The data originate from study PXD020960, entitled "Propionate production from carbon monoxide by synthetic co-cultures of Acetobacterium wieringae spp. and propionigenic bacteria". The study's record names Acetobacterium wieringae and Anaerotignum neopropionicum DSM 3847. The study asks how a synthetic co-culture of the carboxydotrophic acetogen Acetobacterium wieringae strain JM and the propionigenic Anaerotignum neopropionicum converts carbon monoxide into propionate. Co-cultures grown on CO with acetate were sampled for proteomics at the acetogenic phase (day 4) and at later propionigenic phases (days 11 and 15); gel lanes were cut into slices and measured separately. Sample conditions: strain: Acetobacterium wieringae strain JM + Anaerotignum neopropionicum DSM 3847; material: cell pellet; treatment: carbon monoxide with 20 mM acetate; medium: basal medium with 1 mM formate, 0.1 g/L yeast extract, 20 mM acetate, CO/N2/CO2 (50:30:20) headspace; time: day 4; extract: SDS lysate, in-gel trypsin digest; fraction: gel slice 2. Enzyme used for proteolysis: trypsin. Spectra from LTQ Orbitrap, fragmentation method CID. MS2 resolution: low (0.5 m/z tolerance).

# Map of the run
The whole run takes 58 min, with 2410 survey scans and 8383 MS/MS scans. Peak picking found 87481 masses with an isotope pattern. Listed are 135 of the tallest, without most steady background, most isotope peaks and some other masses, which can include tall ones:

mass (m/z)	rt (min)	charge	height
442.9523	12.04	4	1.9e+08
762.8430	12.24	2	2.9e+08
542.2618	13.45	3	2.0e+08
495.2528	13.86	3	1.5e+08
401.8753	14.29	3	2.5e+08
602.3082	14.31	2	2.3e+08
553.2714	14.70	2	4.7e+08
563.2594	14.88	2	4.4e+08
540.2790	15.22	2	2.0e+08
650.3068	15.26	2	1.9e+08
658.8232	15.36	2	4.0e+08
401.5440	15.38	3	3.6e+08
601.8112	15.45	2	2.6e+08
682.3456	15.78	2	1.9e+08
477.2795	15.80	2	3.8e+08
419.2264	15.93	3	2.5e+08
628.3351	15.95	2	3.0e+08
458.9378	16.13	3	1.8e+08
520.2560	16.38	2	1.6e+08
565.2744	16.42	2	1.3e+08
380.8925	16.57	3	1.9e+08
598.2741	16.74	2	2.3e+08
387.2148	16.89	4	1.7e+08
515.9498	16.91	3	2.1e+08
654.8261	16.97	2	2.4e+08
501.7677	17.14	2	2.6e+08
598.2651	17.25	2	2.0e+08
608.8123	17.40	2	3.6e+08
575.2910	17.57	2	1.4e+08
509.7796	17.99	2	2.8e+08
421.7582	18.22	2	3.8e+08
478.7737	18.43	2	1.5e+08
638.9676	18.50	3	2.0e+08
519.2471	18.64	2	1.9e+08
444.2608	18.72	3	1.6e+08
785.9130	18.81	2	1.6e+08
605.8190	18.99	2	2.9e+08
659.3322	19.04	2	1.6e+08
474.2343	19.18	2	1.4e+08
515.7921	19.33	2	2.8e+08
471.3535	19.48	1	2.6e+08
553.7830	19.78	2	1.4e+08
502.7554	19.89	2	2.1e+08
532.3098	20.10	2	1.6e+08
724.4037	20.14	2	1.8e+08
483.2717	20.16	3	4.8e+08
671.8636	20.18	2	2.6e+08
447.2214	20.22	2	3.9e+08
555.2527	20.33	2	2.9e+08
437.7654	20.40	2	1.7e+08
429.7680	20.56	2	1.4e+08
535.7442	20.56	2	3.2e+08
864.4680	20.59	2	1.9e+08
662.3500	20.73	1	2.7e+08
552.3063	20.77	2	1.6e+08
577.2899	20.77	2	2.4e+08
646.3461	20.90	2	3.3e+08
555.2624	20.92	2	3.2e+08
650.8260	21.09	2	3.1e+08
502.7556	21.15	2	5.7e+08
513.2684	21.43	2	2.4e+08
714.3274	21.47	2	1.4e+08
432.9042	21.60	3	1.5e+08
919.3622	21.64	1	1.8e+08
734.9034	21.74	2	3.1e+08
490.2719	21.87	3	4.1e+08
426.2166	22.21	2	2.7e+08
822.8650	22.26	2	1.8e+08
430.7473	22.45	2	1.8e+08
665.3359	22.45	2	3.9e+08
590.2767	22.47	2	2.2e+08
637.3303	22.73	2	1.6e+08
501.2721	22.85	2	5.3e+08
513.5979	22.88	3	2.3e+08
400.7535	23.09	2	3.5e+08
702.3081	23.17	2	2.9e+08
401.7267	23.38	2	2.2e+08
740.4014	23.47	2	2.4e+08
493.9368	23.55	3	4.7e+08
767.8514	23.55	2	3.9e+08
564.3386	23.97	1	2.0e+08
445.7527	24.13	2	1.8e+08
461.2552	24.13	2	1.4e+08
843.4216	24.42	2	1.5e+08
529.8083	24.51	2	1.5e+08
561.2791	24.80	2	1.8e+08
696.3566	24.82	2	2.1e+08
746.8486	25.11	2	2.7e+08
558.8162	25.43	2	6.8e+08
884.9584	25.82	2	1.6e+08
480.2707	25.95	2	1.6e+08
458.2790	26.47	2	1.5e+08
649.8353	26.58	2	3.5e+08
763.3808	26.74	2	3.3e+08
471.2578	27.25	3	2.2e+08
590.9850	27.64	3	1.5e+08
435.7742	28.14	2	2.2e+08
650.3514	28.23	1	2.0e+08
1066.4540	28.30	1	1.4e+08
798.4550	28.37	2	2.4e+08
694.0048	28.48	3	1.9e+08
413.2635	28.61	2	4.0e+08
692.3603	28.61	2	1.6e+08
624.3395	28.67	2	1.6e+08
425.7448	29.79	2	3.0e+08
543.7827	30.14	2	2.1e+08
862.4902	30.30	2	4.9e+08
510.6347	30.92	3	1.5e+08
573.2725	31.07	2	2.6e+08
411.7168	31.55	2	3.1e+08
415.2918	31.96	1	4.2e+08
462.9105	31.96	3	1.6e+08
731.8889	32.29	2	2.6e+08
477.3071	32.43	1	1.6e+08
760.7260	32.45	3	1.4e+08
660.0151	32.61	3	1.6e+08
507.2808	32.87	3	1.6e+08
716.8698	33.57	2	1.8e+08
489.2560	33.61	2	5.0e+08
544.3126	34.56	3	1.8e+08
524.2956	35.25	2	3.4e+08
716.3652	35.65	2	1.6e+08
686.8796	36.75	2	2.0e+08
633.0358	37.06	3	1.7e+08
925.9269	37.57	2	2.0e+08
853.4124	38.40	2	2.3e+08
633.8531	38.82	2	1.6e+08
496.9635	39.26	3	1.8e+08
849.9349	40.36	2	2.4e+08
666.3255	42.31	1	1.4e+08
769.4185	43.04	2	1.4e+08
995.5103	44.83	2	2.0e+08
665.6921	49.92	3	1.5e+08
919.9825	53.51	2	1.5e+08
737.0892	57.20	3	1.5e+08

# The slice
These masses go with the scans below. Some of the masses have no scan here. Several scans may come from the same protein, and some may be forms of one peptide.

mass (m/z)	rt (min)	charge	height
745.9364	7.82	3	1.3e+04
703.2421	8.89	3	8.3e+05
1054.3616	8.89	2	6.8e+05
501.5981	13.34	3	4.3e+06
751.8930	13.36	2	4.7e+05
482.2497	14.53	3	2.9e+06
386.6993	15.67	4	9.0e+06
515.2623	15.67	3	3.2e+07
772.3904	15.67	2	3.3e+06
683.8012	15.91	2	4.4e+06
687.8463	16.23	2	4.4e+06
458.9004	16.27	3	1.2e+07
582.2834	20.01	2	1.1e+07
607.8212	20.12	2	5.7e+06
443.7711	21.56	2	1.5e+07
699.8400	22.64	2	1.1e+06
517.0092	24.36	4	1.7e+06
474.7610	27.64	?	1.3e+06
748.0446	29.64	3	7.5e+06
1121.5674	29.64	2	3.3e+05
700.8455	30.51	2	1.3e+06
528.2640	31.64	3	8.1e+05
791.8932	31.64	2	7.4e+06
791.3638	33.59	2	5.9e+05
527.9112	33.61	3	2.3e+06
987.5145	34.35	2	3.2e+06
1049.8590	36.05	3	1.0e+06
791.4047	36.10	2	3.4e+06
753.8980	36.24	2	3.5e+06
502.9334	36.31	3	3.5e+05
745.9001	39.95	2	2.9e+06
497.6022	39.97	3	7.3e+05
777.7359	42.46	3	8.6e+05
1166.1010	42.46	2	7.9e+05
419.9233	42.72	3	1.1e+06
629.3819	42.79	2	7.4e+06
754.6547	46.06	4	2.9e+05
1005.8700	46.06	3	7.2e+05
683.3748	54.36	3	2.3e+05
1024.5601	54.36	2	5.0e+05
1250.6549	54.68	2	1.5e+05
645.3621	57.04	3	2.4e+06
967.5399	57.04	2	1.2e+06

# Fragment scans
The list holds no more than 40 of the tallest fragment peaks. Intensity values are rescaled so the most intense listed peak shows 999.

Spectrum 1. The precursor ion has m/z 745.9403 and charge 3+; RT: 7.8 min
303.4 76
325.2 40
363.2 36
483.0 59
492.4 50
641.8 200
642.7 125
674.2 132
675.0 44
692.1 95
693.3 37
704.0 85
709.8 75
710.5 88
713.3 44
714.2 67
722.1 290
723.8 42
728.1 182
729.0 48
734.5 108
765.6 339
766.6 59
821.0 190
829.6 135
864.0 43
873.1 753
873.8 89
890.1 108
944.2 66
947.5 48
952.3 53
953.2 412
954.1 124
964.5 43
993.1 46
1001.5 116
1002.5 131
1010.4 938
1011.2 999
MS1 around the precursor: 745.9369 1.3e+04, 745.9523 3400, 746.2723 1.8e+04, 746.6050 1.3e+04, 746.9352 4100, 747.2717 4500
Best candidate: SEDC(cam)SQSC(cam)GTC(cam)GEEC(cam)ADRK
Posterior probability: 0.99
Alternatives: nothing close
Peak identities: y5++ = 325.2 | y11++ = 641.8 | y17+++ = 674.2 | y12++ = 722.1 | y13++ = 765.6 | y14++ = 829.6 | y15++ = 873.1 | y8-NH3 = 947.5 | y16++ = 953.2 | y8 = 964.5 | y17-H2O++ = 1001.5 | y17++ = 1010.4 | b9 = 1011.2

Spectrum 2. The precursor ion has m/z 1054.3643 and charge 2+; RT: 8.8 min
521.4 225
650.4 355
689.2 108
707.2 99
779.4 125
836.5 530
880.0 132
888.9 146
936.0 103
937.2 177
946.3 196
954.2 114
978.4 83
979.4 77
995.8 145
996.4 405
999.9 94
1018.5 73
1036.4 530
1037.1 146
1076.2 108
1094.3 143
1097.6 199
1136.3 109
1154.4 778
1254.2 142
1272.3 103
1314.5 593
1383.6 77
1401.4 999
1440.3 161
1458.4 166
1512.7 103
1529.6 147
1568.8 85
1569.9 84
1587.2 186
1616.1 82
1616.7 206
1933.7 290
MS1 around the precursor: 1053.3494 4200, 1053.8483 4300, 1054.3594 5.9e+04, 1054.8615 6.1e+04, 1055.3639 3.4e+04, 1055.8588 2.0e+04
Against scan 1, this peptide measures about 128.09 Da lighter. Moved by the same mass, divided by the ion's charge: that scan's y8 to 836.5 (y7 here), y16++ to 888.9 (y15++ here), y17++ to 946.3 (y16++ here).
Best candidate: SEDC(cam)SQSC(cam)GTC(cam)GEEC(cam)ADR
Posterior probability: 0.90
Alternatives: nothing close
Peak identities: y4 = 521.4 | y5 = 650.4 | b6-H2O = 689.2 | b6 = 707.2 | y6 = 779.4 | y7 = 836.5 | y15-H2O++ = 880.0 | y15++ = 888.9 | b8-NH3 = 937.2 | y16++ = 946.3 | b8 = 954.2 | y8-H2O = 978.4 | y8 = 996.4 | b10-H2O = 1094.3 | y9 = 1097.6 | y10-H2O = 1136.3 | y10 = 1154.4 | b11 = 1272.3 | y11 = 1314.5 | y12-H2O = 1383.6 | y12 = 1401.4 | b13 = 1458.4 | y13-NH3 = 1512.7 | y13 = 1529.6 | y14 = 1616.7 | b17 = 1933.7

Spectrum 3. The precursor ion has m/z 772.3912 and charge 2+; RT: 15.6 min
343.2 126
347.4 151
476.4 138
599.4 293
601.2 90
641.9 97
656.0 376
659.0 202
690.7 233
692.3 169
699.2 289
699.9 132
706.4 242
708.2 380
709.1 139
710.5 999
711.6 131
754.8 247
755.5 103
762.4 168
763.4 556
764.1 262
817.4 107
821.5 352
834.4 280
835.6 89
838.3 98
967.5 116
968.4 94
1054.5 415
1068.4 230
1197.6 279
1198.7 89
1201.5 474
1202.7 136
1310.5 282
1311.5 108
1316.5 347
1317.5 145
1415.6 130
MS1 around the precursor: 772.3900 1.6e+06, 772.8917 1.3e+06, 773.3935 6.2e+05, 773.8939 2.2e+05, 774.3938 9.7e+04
Best candidate: KVDFSEQPHELSK
Posterior probability: 0.99
Alternatives: nothing close
Peak identities: b3 = 343.2 | y3 = 347.4 | y4 = 476.4 | b10++ = 599.4 | y10++ = 601.2 | b11++ = 656.0 | y11++ = 659.0 | b6 = 706.4 | y12++ = 708.2 | y6 = 710.5 | y6 13C = 711.6 | parent-H2O++ = 763.4 | b7-NH3 = 817.4 | y7-NH3 = 821.5 | b7 = 834.4 | b7 13C = 835.6 | y7 = 838.3 | y8 = 967.5 | y9 = 1054.5 | b9 = 1068.4 | b10 = 1197.6 | b10 13C = 1198.7 | y10 = 1201.5 | y10 13C = 1202.7 | b11 = 1310.5 | b11 13C = 1311.5 | y11 = 1316.5 | y11 13C = 1317.5 | y12 = 1415.6

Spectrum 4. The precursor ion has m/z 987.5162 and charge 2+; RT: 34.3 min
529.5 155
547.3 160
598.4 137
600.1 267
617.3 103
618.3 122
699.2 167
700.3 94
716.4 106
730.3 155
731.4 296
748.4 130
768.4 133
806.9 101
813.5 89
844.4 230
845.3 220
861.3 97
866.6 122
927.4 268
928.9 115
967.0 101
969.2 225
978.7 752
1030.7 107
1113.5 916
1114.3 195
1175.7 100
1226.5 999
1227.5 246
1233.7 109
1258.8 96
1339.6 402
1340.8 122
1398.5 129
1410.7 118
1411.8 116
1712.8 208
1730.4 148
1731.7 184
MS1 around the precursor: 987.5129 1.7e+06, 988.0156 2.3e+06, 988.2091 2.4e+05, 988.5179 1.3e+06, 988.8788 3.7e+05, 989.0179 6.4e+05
Best candidate: QGYNTAILDADITGPSIPK
Posterior probability: 0.99
Alternatives: nothing close
Peak identities: y6 = 598.4 | b6-H2O = 617.3 | b6-NH3 = 618.3 | y7 = 699.2 | y7 13C = 700.3 | b7-H2O = 730.3 | b7-NH3 = 731.4 | b7 = 748.4 | y16++ = 813.5 | b8-NH3 = 844.4 | b8 = 861.3 | y9 = 927.4 | parent-H2O++ = 978.7 | y11 = 1113.5 | y12 = 1226.5 | y12 13C = 1227.5 | y13 = 1339.6 | y14 = 1410.7 | y14 13C = 1411.8 | b17-H2O = 1712.8

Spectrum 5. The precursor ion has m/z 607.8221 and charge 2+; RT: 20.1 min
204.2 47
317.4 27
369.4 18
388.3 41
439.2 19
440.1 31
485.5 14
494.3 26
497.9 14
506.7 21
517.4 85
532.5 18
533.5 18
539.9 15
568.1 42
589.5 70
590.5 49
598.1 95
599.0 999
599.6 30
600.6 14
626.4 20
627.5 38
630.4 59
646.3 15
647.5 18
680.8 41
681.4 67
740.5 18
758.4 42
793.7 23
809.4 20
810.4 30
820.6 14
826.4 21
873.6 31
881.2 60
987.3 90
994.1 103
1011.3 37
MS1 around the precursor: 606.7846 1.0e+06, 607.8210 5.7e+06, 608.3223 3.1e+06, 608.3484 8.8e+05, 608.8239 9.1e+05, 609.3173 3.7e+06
Best candidate: QVNDQIEALGK
Posterior probability: 0.99
Alternatives: nothing close
Peak identities: y2 = 204.2 | y3 = 317.4 | y4 = 388.3 | b4-NH3 = 440.1 | y9++ = 494.3 | y5 = 517.4 | b5-NH3 = 568.1 | parent-H2O++ = 599.0 | y6 = 630.4 | b6-NH3 = 681.4 | y7 = 758.4 | b7-H2O = 809.4 | b7-NH3 = 810.4 | y8 = 873.6 | y9 = 987.3

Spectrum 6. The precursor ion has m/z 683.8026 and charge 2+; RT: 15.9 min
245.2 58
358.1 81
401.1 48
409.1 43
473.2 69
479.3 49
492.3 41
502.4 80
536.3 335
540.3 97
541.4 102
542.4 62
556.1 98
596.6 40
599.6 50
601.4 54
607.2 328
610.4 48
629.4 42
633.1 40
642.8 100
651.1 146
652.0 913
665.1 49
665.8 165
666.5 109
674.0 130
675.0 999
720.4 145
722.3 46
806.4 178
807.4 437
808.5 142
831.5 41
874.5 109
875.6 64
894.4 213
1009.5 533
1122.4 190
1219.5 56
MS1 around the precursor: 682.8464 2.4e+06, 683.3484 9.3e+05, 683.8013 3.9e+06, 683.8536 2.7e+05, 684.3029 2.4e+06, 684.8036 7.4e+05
Best candidate: M(ox)PIDSSLAGGC(cam)DK
Posterior probability: 0.99
Alternatives: nothing close
Peak identities: b3 = 358.1 | b4 = 473.2 | y4 = 479.3 | y5 = 536.3 | y12-H2O++ = 601.4 | y6 = 607.2 | y12++ = 610.4 | b6-H2O = 629.4 | parent-H2O++ = 675.0 | y7 = 720.4 | y8 = 807.4 | y8 13C = 808.5 | b8 = 831.5 | y9 = 894.4 | y10 = 1009.5 | y11 = 1122.4 | y12 = 1219.5

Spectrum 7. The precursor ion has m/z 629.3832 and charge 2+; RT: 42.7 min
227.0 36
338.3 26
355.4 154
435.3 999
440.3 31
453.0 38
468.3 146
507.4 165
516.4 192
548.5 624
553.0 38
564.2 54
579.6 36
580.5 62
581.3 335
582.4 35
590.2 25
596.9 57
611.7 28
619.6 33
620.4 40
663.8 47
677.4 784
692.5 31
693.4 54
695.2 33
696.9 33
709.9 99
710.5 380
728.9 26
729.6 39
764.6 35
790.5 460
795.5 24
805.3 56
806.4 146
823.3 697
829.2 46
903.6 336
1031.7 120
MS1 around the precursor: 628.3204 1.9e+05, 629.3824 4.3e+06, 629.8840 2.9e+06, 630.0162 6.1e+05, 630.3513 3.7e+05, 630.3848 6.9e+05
Best candidate: ILQLLEIPYR
Posterior probability: 0.99
Alternatives: nothing close
Peak identities: b3 = 355.4 | y3 = 435.3 | a4 = 440.3 | b4 = 468.3 | y8-H2O++ = 507.4 | y8++ = 516.4 | y4 = 548.5 | b5 = 581.3 | b5 13C = 582.4 | parent-H2O++ = 620.4 | y5 = 677.4 | b6-H2O = 692.5 | b6-NH3 = 693.4 | b6 = 710.5 | y6 = 790.5 | a7 = 795.5 | b7-NH3 = 806.4 | b7 = 823.3 | y7 = 903.6 | y8 = 1031.7

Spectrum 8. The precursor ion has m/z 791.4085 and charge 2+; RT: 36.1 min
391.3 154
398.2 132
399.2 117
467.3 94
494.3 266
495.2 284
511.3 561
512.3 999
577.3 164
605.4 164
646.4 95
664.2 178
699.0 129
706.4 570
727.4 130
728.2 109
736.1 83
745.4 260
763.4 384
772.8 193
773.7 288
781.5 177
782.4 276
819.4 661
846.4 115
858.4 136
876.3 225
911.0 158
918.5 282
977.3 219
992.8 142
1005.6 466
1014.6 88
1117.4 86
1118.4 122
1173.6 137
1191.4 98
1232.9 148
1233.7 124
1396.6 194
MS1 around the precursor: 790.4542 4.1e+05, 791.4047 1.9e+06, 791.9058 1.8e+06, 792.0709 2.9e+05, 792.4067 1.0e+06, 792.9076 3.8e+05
Best candidate: GQYDLSVITTLDEK
Posterior probability: 0.99
Alternatives: nothing close
Peak identities: y3 = 391.3 | b5 = 577.3 | y5 = 605.4 | b6-H2O = 646.4 | b6 = 664.2 | y12++ = 699.0 | y6 = 706.4 | b7-H2O = 745.4 | b7 = 763.4 | parent-H2O++ = 782.4 | y7 = 819.4 | b8-H2O = 858.4 | b8 = 876.3 | y8 = 918.5 | y9 = 1005.6 | y10 = 1118.4 | b11-H2O = 1173.6 | y12 = 1396.6

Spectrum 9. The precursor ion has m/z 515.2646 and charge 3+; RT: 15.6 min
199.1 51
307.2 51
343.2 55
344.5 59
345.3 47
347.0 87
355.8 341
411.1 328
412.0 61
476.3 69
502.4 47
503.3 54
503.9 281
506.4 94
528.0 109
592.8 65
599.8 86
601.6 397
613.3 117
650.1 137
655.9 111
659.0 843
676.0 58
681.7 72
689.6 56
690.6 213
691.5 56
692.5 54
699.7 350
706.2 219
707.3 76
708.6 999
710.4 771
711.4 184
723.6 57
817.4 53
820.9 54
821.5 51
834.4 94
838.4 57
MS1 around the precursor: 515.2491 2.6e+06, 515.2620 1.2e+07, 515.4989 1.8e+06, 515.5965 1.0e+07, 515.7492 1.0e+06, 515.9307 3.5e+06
Same neutral mass as scan 3, at another charge and at about the same time. The peaks in common include scan 3's b7, b11++, y4, y6, y7, y10++, y11++ and y12++.
Best candidate: KVDFSEQPHELSK
Posterior probability: 0.99
Alternatives: nothing close
Peak identities: y5++ = 307.2 | b3 = 343.2 | y6++ = 355.8 | y4 = 476.3 | y9++ = 528.0 | y10++ = 601.6 | y5 = 613.3 | b11++ = 655.9 | y11++ = 659.0 | b12-H2O++ or b12-NH3++ = 690.6 | b12++ = 699.7 | b6 = 706.2 | b6 13C = 707.3 | y12++ = 708.6 | y6 = 710.4 | y6 13C = 711.4 | b7-NH3 = 817.4 | b7 = 834.4 | y7 = 838.4

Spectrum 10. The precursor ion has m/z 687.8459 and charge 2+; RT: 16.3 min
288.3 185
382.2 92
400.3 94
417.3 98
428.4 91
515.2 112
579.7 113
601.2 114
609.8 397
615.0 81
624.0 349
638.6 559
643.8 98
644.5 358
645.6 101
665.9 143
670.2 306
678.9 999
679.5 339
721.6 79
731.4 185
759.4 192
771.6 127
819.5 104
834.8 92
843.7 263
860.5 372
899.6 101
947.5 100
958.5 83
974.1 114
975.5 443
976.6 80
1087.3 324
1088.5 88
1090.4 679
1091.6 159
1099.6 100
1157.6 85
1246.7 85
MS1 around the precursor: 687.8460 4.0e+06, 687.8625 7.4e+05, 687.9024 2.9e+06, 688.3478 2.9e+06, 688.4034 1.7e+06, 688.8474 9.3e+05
Best candidate: VGKDDTDNLEIR
Posterior probability: 0.99
Alternatives: nothing close
Peak identities: y2 = 288.3 | b4-H2O = 382.2 | b4 = 400.3 | y3 = 417.3 | b5 = 515.2 | y10++ = 609.8 | y11++ = 638.6 | y5 = 644.5 | y5 13C = 645.6 | parent-H2O++ = 678.9 | b7 = 731.4 | y6 = 759.4 | y7 = 860.5 | b9 = 958.5 | y8 = 975.5 | y8 13C = 976.6 | y9 = 1090.4 | y9 13C = 1091.6

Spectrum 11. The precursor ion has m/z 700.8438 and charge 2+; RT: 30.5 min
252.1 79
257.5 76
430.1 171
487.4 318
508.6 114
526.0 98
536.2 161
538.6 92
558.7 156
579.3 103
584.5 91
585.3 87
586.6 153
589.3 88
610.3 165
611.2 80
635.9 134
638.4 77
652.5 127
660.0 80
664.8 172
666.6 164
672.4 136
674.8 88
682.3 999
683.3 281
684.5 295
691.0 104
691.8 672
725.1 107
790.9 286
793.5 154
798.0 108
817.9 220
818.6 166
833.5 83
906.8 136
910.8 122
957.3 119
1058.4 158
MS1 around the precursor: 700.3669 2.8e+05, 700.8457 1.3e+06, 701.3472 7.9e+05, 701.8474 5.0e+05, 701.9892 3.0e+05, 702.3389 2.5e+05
Best candidate: WGVSTTQSYFPK
Posterior probability: 0.90
Alternatives: nothing close
Peak identities: b4 = 430.1 | y4-H2O = 536.2 | y10++ = 579.3 | parent-H2O++ = 691.8 | y9 = 1058.4

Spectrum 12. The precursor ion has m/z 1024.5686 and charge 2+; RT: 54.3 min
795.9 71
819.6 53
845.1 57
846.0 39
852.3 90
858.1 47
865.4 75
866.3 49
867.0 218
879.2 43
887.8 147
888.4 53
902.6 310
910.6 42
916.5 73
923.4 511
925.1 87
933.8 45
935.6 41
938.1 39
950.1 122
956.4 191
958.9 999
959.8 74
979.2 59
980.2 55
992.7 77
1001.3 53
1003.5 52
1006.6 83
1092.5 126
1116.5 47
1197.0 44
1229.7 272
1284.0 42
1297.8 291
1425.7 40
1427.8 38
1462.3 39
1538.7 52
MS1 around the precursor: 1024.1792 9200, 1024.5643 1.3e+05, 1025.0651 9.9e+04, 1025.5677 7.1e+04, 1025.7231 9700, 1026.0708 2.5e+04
Best candidate: LDPIALDQLLHPTFEAAAL
Posterior probability: 0.90
Alternatives: nothing close
Peak identities: b15++ = 852.3 | b16++ = 887.8 | y17++ = 910.6 | b17++ = 923.4 | b18-H2O++ = 950.1 | y9 = 956.4 | b18++ or y18-H2O++ = 958.9 | b10 = 1092.5 | b11 = 1229.7 | y13 = 1425.7 | b13 = 1427.8 | y14 = 1538.7

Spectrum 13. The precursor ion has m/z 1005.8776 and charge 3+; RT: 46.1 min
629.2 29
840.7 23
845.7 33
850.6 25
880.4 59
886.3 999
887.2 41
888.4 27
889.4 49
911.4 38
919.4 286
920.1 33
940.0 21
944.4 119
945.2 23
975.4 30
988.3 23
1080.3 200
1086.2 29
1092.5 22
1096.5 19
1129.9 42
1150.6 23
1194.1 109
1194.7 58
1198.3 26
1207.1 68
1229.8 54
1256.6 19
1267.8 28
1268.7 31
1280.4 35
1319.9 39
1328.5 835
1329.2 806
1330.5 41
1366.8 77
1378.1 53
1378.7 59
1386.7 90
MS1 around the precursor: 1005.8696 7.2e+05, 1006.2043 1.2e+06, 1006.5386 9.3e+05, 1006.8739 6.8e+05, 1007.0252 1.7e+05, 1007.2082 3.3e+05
Best candidate: FLVPTAEVPVTNIYRDEILTEEELPK
Posterior probability: 0.90
Alternatives: nothing close
Peak identities: y23+++ = 886.3 | y24+++ = 919.4 | y18++ = 1080.3 | b19++ = 1086.2 | y20++ = 1194.1 | y21++ = 1229.8 | b12 = 1268.7 | y22++ = 1280.4 | y23++ = 1328.5 | b23++ = 1330.5 | b24++ = 1386.7

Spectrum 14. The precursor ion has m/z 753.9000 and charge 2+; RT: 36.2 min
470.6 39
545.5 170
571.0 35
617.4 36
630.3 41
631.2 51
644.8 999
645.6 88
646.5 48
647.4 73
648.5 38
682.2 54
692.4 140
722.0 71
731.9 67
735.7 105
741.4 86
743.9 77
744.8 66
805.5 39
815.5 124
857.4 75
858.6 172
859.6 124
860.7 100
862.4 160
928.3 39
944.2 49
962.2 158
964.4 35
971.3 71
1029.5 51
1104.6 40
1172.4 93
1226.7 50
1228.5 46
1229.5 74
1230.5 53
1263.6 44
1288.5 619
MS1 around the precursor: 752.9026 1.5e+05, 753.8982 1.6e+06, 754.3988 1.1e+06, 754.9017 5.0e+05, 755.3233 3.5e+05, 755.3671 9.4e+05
Best candidate: AM(ox)PSELGLFPITSK
Posterior probability: 0.99
Alternatives: nothing close
Peak identities: y5 = 545.5 | a6 = 617.4 | y12++ = 644.8 | y6 = 692.4 | y7 = 805.5 | b8 = 815.5 | y8 = 862.4 | b9-H2O = 944.2 | b9 = 962.2 | y10 = 1104.6 | b11 = 1172.4 | y12 = 1288.5

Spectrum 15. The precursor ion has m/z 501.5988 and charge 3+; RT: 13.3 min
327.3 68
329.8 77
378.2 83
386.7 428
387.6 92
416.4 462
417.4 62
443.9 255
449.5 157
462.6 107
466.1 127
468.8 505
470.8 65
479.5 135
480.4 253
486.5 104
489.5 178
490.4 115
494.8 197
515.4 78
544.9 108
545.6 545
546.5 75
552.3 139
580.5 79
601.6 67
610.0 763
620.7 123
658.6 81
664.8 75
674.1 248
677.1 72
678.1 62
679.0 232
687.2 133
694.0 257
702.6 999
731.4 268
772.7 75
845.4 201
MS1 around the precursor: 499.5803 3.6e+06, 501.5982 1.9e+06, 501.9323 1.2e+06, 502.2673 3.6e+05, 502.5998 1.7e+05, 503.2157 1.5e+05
Against scan 10, this peptide measures about 128.10 Da heavier. The peaks in common include that scan's b5 and b7. Shifted by that mass, divided by the ion's charge: scan 10's y2 to 416.4 (y3 here), y3 to 545.6 (y4 here), y10++ to 674.1 (y11++ here), y11++ to 702.6 (y12++ here).
Best candidate: VGKDDTDNLEIRK
Posterior probability: 0.99
Alternatives: nothing close
Peak identities: y5++ = 329.8 | y6++ = 386.7 | y3 = 416.4 | y3 13C = 417.4 | y12+++ = 468.8 | b9-H2O++ = 470.8 | y8++ = 494.8 | b5 = 515.4 | y4 = 545.6 | y4 13C = 546.5 | y9++ = 552.3 | y10++ = 610.0 | y5 = 658.6 | y11++ = 674.1 | b12++ = 679.0 | y12++ = 702.6 | b7 = 731.4 | b8 = 845.4

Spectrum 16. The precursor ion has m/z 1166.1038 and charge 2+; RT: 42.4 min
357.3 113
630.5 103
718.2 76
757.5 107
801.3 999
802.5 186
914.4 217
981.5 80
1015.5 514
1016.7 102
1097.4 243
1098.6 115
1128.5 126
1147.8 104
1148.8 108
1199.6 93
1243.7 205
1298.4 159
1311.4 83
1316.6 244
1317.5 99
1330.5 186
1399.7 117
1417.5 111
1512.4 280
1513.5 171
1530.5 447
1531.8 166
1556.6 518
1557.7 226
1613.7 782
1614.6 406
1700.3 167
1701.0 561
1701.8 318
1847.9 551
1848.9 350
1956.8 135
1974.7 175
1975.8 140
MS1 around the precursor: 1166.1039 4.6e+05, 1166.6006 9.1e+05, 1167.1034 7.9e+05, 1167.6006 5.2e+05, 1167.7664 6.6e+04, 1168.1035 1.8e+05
Best candidate: VGDVIFSGPESDITIGNC(cam)LPLK
Posterior probability: 0.99
Alternatives: nothing close
Peak identities: y3 = 357.3 | y5 = 630.5 | b7 = 718.2 | b8-H2O = 757.5 | y7 = 801.3 | y8 = 914.4 | y9 = 1015.5 | y9 13C = 1016.7 | y10 = 1128.5 | y11 = 1243.7 | b13-H2O = 1298.4 | b13 = 1316.6 | b13 13C = 1317.5 | y12 = 1330.5 | b14-H2O = 1399.7 | b14 = 1417.5 | b15 = 1530.5 | y14 = 1556.6 | y14 13C = 1557.7 | y15 = 1613.7 | y15 13C = 1614.6 | y16 = 1701.0 | y17 = 1847.9 | y17 13C = 1848.9 | b19-H2O = 1956.8 | b19 = 1974.7 | b19 13C = 1975.8

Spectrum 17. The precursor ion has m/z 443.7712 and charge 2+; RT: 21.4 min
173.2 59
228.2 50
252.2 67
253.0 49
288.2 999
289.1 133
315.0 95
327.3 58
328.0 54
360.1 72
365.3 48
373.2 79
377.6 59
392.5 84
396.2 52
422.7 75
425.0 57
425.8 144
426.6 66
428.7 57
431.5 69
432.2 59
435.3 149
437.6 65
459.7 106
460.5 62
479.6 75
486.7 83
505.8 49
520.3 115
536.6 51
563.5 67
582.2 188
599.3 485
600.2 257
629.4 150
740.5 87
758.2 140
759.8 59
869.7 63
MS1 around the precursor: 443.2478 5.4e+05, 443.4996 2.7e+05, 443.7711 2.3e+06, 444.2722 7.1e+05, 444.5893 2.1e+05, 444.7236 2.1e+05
Best candidate: no reliable match

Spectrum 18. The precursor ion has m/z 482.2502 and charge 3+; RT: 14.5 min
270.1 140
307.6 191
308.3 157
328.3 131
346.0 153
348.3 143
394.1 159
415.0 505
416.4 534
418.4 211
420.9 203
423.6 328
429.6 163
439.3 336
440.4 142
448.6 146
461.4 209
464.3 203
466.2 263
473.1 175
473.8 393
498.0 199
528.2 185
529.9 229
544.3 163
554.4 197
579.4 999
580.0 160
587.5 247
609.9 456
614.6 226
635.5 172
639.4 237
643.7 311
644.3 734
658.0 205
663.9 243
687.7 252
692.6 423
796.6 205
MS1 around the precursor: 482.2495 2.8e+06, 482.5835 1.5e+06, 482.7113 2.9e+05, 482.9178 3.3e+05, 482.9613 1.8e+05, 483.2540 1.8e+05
Best candidate: ASEVDDSRPTVIR
Posterior probability: 0.55
Alternatives: nothing close
Peak identities: b3-H2O or y2-H2O = 270.1 | y7++ = 415.0 | b10++ or y9++ = 529.9 | y10++ or b11++ = 579.4 | y11++ = 644.3 | y12++ = 687.7

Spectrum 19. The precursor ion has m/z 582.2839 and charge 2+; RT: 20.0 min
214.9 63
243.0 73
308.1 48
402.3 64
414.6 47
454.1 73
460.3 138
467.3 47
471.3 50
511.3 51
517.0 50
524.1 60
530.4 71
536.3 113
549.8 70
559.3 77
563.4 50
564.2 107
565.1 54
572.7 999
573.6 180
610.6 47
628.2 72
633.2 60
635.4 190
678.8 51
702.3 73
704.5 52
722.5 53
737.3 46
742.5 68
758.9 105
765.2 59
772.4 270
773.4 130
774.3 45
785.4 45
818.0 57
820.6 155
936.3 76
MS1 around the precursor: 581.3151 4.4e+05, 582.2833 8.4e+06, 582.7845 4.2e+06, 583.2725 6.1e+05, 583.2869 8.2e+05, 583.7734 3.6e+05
Best candidate: ETLGQVEEMK
Posterior probability: 0.90
Alternatives: nothing close
Peak identities: y8++ = 467.3 | b5-H2O = 511.3 | y4 = 536.3 | b6 = 628.2 | y5 = 635.4 | y7 = 820.6

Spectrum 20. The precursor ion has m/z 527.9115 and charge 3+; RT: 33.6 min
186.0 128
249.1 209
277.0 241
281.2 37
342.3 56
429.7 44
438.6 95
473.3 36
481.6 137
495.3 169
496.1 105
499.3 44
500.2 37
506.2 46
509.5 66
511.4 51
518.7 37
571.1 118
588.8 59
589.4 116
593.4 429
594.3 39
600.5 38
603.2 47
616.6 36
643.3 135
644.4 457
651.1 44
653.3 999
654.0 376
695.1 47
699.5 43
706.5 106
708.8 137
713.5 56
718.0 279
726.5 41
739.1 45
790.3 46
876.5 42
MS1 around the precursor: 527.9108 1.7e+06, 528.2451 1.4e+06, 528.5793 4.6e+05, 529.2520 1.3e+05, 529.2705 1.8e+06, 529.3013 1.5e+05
Best candidate: FEEDAFHLPSKDF
Posterior probability: 0.99
Alternatives: nothing close
Peak identities: a2 = 249.1 | b2 = 277.0 | y2 = 281.2 | b7++ = 438.6 | b8++ = 495.3 | y10++ = 588.8 | y5 = 593.4 | y5 13C = 594.3 | y11-H2O++ = 644.4 | y11++ = 653.3 | y6 = 706.5 | b12++ or y12-H2O++ = 708.8 | y12++ = 718.0 | b6 = 739.1 | b7 = 876.5

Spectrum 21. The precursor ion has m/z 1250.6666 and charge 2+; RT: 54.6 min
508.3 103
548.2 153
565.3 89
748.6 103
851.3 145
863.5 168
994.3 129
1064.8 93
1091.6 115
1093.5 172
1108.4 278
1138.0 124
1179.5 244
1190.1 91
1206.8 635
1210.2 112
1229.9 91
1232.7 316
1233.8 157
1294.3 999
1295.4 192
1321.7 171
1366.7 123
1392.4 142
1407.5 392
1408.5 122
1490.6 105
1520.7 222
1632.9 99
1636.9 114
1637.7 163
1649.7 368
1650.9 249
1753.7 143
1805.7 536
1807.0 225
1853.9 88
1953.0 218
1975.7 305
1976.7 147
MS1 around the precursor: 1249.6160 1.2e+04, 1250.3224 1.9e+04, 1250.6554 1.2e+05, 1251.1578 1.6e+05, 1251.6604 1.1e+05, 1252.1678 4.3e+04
Best candidate: IIQGLGLGVEILDANMDSLTGNEK
Posterior probability: 0.90
Alternatives: nothing close
Peak identities: b5-NH3 = 508.3 | y5 = 548.2 | b6-NH3 = 565.3 | b9 = 851.3 | y8 = 863.5 | y9 = 994.3 | b11 = 1093.5 | y10 = 1108.4 | y22++ = 1138.0 | y11 = 1179.5 | b12 = 1206.8 | y12 = 1294.3 | y12 13C = 1295.4 | b13 = 1321.7 | y13 = 1407.5 | y13 13C = 1408.5 | y14 = 1520.7 | b16 = 1637.7 | y15 = 1649.7 | y17 = 1805.7 | b19 = 1953.0 | y19 = 1975.7 | y19 13C = 1976.7

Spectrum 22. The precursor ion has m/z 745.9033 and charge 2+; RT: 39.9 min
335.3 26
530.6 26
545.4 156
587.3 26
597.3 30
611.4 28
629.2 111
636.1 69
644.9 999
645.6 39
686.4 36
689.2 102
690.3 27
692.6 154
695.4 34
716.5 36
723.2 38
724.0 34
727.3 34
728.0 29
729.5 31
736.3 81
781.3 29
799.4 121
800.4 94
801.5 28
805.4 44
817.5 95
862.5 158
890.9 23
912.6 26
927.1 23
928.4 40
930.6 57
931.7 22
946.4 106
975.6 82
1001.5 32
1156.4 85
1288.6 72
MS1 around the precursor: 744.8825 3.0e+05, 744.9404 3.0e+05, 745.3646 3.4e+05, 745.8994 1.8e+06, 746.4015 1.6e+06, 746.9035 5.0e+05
Against scan 14, the neutral mass is about 15.99 Da lighter. Shared peaks include scan 14's y5, y7, y8, y12 and y12++. Moved by the same mass: that scan's b8 to 799.4, b9 to 946.4, b11 to 1156.4.
Best candidate: AMPSELGLFPITSK
Posterior probability: 0.99
Alternatives: nothing close
Peak identities: y5 = 545.4 | y11-H2O++ = 587.3 | b6 = 629.2 | y12++ = 644.9 | b7 = 686.4 | b8-H2O = 781.3 | b8 = 799.4 | y7 = 805.4 | y8 = 862.5 | b9-H2O = 928.4 | b9 = 946.4 | y9 = 975.6 | b11 = 1156.4 | y12 = 1288.6

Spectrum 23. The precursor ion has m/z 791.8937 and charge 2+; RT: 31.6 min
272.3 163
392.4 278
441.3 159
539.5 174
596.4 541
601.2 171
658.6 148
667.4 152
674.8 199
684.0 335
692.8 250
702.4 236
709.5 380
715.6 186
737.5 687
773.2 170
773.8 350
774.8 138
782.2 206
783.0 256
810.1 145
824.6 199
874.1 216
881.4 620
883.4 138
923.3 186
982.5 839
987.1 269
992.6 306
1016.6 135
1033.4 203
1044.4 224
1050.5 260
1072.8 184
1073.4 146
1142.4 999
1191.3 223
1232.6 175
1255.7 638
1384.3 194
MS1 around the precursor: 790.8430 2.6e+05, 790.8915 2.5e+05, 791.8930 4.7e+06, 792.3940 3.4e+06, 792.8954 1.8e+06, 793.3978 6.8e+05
Best candidate: VVELC(cam)TGDLGFSSAK
Posterior probability: 0.99
Alternatives: nothing close
Peak identities: y4 = 392.4 | b4 = 441.3 | y6 = 596.4 | b5 = 601.2 | y13-H2O++ = 684.0 | y13++ = 692.8 | b6 = 702.4 | y7 = 709.5 | parent-H2O++ = 783.0 | y8 = 824.6 | b8 = 874.1 | y9 = 881.4 | y10 = 982.5 | a10 = 1016.6 | b10 = 1044.4 | y11 = 1142.4 | y12 = 1255.7

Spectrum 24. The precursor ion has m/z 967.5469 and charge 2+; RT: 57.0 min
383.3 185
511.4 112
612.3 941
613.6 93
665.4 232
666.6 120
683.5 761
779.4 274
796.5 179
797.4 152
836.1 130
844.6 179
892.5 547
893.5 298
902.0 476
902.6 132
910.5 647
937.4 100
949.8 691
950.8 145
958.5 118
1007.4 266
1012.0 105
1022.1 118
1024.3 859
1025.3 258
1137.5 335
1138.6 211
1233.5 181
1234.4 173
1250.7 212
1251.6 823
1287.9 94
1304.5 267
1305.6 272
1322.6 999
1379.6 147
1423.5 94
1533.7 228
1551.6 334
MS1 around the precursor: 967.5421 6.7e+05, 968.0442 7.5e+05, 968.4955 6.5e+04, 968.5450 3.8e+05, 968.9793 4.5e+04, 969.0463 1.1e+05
Best candidate: NAELLKKLNIHLEENR
Posterior probability: 0.90
Alternatives: nothing close
Peak identities: b7-H2O = 779.4 | b8-H2O = 892.5 | b8 or y7 = 910.5 | parent-H2O++ = 958.5 | b9-NH3 or y8-NH3 = 1007.4 | y8 = 1024.3 | y8 13C = 1025.3 | y9 or b10 = 1137.5

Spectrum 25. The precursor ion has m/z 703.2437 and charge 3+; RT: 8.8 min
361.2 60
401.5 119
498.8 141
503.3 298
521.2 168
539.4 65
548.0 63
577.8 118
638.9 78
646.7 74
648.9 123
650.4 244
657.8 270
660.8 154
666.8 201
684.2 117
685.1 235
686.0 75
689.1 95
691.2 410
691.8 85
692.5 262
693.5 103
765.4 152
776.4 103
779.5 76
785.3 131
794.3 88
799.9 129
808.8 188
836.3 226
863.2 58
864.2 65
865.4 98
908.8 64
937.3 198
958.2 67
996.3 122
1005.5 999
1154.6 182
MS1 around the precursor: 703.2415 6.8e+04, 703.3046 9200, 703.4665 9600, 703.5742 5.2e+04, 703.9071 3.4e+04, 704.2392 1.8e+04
The same neutral mass as scan 2, in a different charge state and at about the same time. Recurring here: scan 2's y4, y5, y6, y7, y8 and y10.
Best candidate: SEDC(cam)SQSC(cam)GTC(cam)GEEC(cam)ADR
Posterior probability: 0.99
Alternatives: nothing close
Peak identities: y3 = 361.2 | y8++ = 498.8 | y4-H2O = 503.3 | y4 = 521.2 | b10-H2O++ = 548.0 | y10++ = 577.8 | y11-H2O++ = 648.9 | y5 = 650.4 | y11++ = 657.8 | b6-H2O = 689.1 | y12-H2O++ = 692.5 | y13++ = 765.4 | b7-H2O = 776.4 | y6 = 779.5 | b14-H2O++ = 785.3 | b7 or b14++ = 794.3 | y14-H2O++ = 799.9 | y14++ = 808.8 | y7 = 836.3 | b15-H2O++ = 865.4 | b8-NH3 or y16-H2O++ = 937.3 | b17-H2O++ = 958.2 | y8 = 996.3 | y10 = 1154.6

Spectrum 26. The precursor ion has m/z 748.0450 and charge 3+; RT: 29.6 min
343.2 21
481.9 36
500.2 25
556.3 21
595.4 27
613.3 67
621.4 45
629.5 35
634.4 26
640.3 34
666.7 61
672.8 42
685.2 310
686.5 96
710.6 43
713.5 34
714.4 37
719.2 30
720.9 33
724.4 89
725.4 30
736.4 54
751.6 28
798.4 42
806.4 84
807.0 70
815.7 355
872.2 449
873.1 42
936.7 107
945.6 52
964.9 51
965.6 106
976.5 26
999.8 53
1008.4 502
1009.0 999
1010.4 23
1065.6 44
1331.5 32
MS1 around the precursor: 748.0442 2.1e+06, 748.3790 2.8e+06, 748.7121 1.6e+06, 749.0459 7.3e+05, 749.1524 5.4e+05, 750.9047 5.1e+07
Best candidate: ILSGEIEPSTGNVFIPEHM(ox)R
Posterior probability: 0.90
Alternatives: nothing close
Peak identities: b5 = 500.2 | b6-H2O = 595.4 | b6 = 613.3 | b13-H2O++ = 640.3 | y18+++ = 672.8 | y5 = 685.2 | b7-H2O = 724.4 | b7-H2O 13C = 725.4 | y6 = 798.4 | y14-H2O++ = 806.4 | y14++ = 815.7 | y15++ = 872.2 | y16++ = 936.7 | y7 = 945.6 | y17++ = 964.9 | y18++ = 1008.4

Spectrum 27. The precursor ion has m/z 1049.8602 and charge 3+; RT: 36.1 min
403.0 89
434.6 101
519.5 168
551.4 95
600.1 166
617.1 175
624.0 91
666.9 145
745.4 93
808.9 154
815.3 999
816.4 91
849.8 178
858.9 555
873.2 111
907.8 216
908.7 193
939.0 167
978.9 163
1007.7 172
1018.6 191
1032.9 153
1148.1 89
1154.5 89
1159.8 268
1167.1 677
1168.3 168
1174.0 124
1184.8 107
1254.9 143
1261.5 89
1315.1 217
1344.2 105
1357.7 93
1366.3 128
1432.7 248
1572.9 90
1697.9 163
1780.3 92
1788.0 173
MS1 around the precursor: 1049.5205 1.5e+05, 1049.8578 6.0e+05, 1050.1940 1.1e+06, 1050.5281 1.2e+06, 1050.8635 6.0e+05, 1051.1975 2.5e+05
Best candidate: TLEKSEQADALFVPEFANQDVPAQTGSRV
Posterior probability: 0.90
Alternatives: nothing close
Peak identities: y14++ = 745.4 | y8 = 815.3 | y16++ = 858.9 | y17++ = 907.8 | b17++ = 939.0 | b24++ = 1315.1 | b13 = 1432.7

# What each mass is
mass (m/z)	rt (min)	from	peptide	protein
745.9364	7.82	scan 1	SEDC(cam)SQSC(cam)GTC(cam)GEEC(cam)ADRK	Iron-sulfur cluster carrier protein (A0ABY6HBY4)
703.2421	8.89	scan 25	SEDC(cam)SQSC(cam)GTC(cam)GEEC(cam)ADR	Iron-sulfur cluster carrier protein (A0ABY6HBY4)
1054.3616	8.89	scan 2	SEDC(cam)SQSC(cam)GTC(cam)GEEC(cam)ADR	Iron-sulfur cluster carrier protein (A0ABY6HBY4)
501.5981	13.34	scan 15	VGKDDTDNLEIRK	serS
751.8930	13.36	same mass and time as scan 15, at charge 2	VGKDDTDNLEIRK	serS
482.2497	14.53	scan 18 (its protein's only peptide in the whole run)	ASEVDDSRPTVIR (uncertain)	FAD-binding oxidoreductase (A0A5D0WJQ3), if the peptide is right (rests on one peptide)
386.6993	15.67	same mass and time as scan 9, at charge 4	KVDFSEQPHELSK	Iron-sulfur cluster carrier protein (A0ABY6HBY4)
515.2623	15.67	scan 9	KVDFSEQPHELSK	Iron-sulfur cluster carrier protein (A0ABY6HBY4)
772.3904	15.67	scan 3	KVDFSEQPHELSK	Iron-sulfur cluster carrier protein (A0ABY6HBY4)
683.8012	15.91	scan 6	M(ox)PIDSSLAGGC(cam)DK	Iron-sulfur cluster carrier protein (A0ABY6HBY4)
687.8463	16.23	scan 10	VGKDDTDNLEIR	serS
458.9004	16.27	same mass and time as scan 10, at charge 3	VGKDDTDNLEIR	serS
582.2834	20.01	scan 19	ETLGQVEEMK	serS
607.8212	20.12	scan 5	QVNDQIEALGK	ATPase (A0ABY6HHA0)
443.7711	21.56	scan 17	no label	-
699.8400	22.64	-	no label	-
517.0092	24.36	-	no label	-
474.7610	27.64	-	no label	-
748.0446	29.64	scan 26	ILSGEIEPSTGNVFIPEHM(ox)R	ATP-binding cassette domain-containing protein (A0A1F2PLZ7)
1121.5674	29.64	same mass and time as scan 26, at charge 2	ILSGEIEPSTGNVFIPEHM(ox)R	ATP-binding cassette domain-containing protein (A0A1F2PLZ7)
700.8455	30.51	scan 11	WGVSTTQSYFPK	ATP-binding cassette domain-containing protein (A0A1F2PLZ7)
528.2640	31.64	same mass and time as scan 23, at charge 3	VVELC(cam)TGDLGFSSAK	serS
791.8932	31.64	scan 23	VVELC(cam)TGDLGFSSAK	serS
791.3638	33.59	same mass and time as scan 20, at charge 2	FEEDAFHLPSKDF	serS
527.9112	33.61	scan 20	FEEDAFHLPSKDF	serS
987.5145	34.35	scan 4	QGYNTAILDADITGPSIPK	Iron-sulfur cluster carrier protein (A0ABY6HBY4)
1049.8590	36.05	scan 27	TLEKSEQADALFVPEFANQDVPAQTGSRV	Iron-sulfur cluster carrier protein (A0ABY6HBY4)
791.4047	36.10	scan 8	GQYDLSVITTLDEK	serS
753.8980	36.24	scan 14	AM(ox)PSELGLFPITSK	Iron-sulfur cluster carrier protein (A0ABY6HBY4)
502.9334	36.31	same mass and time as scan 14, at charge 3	AM(ox)PSELGLFPITSK	Iron-sulfur cluster carrier protein (A0ABY6HBY4)
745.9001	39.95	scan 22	AMPSELGLFPITSK	Iron-sulfur cluster carrier protein (A0ABY6HBY4)
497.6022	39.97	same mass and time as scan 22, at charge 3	AMPSELGLFPITSK	Iron-sulfur cluster carrier protein (A0ABY6HBY4)
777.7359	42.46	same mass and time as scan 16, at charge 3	VGDVIFSGPESDITIGNC(cam)LPLK	rplB
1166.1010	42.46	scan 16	VGDVIFSGPESDITIGNC(cam)LPLK	rplB
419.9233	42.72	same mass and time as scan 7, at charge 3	ILQLLEIPYR	serS
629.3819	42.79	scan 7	ILQLLEIPYR	serS
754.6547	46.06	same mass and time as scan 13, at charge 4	FLVPTAEVPVTNIYRDEILTEEELPK	serS
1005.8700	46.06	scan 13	FLVPTAEVPVTNIYRDEILTEEELPK	serS
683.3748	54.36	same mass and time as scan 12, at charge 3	LDPIALDQLLHPTFEAAAL	Pyruvate, phosphate dikinase (A0A1F2PIZ1)
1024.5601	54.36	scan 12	LDPIALDQLLHPTFEAAAL	Pyruvate, phosphate dikinase (A0A1F2PIZ1)
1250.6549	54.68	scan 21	IIQGLGLGVEILDANMDSLTGNEK	ATP-binding cassette domain-containing protein (A0A1F2PLZ7)
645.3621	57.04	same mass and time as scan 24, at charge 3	NAELLKKLNIHLEENR	ATPase (A0ABY6HHA0)
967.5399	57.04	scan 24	NAELLKKLNIHLEENR	ATPase (A0ABY6HHA0)

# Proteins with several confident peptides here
- Scans 1, 2, 3, 4, 6, 9, 14, 22, 25 and 27: 7 peptides of Iron-sulfur cluster carrier protein (LNN31_14680, A0ABY6HBY4). These scans cover residues 2-32, 62-80, 88-101, 240-252 and 269-297 of its 297 residues.
- Scans 5 and 24: 2 peptides of ATPase (LNN31_05635, A0ABY6HHA0). These scans cover residues 127-137 and 253-268 of its 656 residues.
- Scans 7, 8, 10, 13, 15, 19, 20 and 23: 8 peptides of Serine--tRNA ligase (serS, A0A1F2PEJ6). These scans cover residues 22-35, 38-47, 112-124, 212-250 and 307-331 of its 423 residues.
- Scans 11, 21 and 26: 3 peptides of ATP-binding cassette domain-containing protein (ybiT_1, A0A1F2PLZ7). These scans cover residues 46-65, 138-161 and 378-389 of its 531 residues.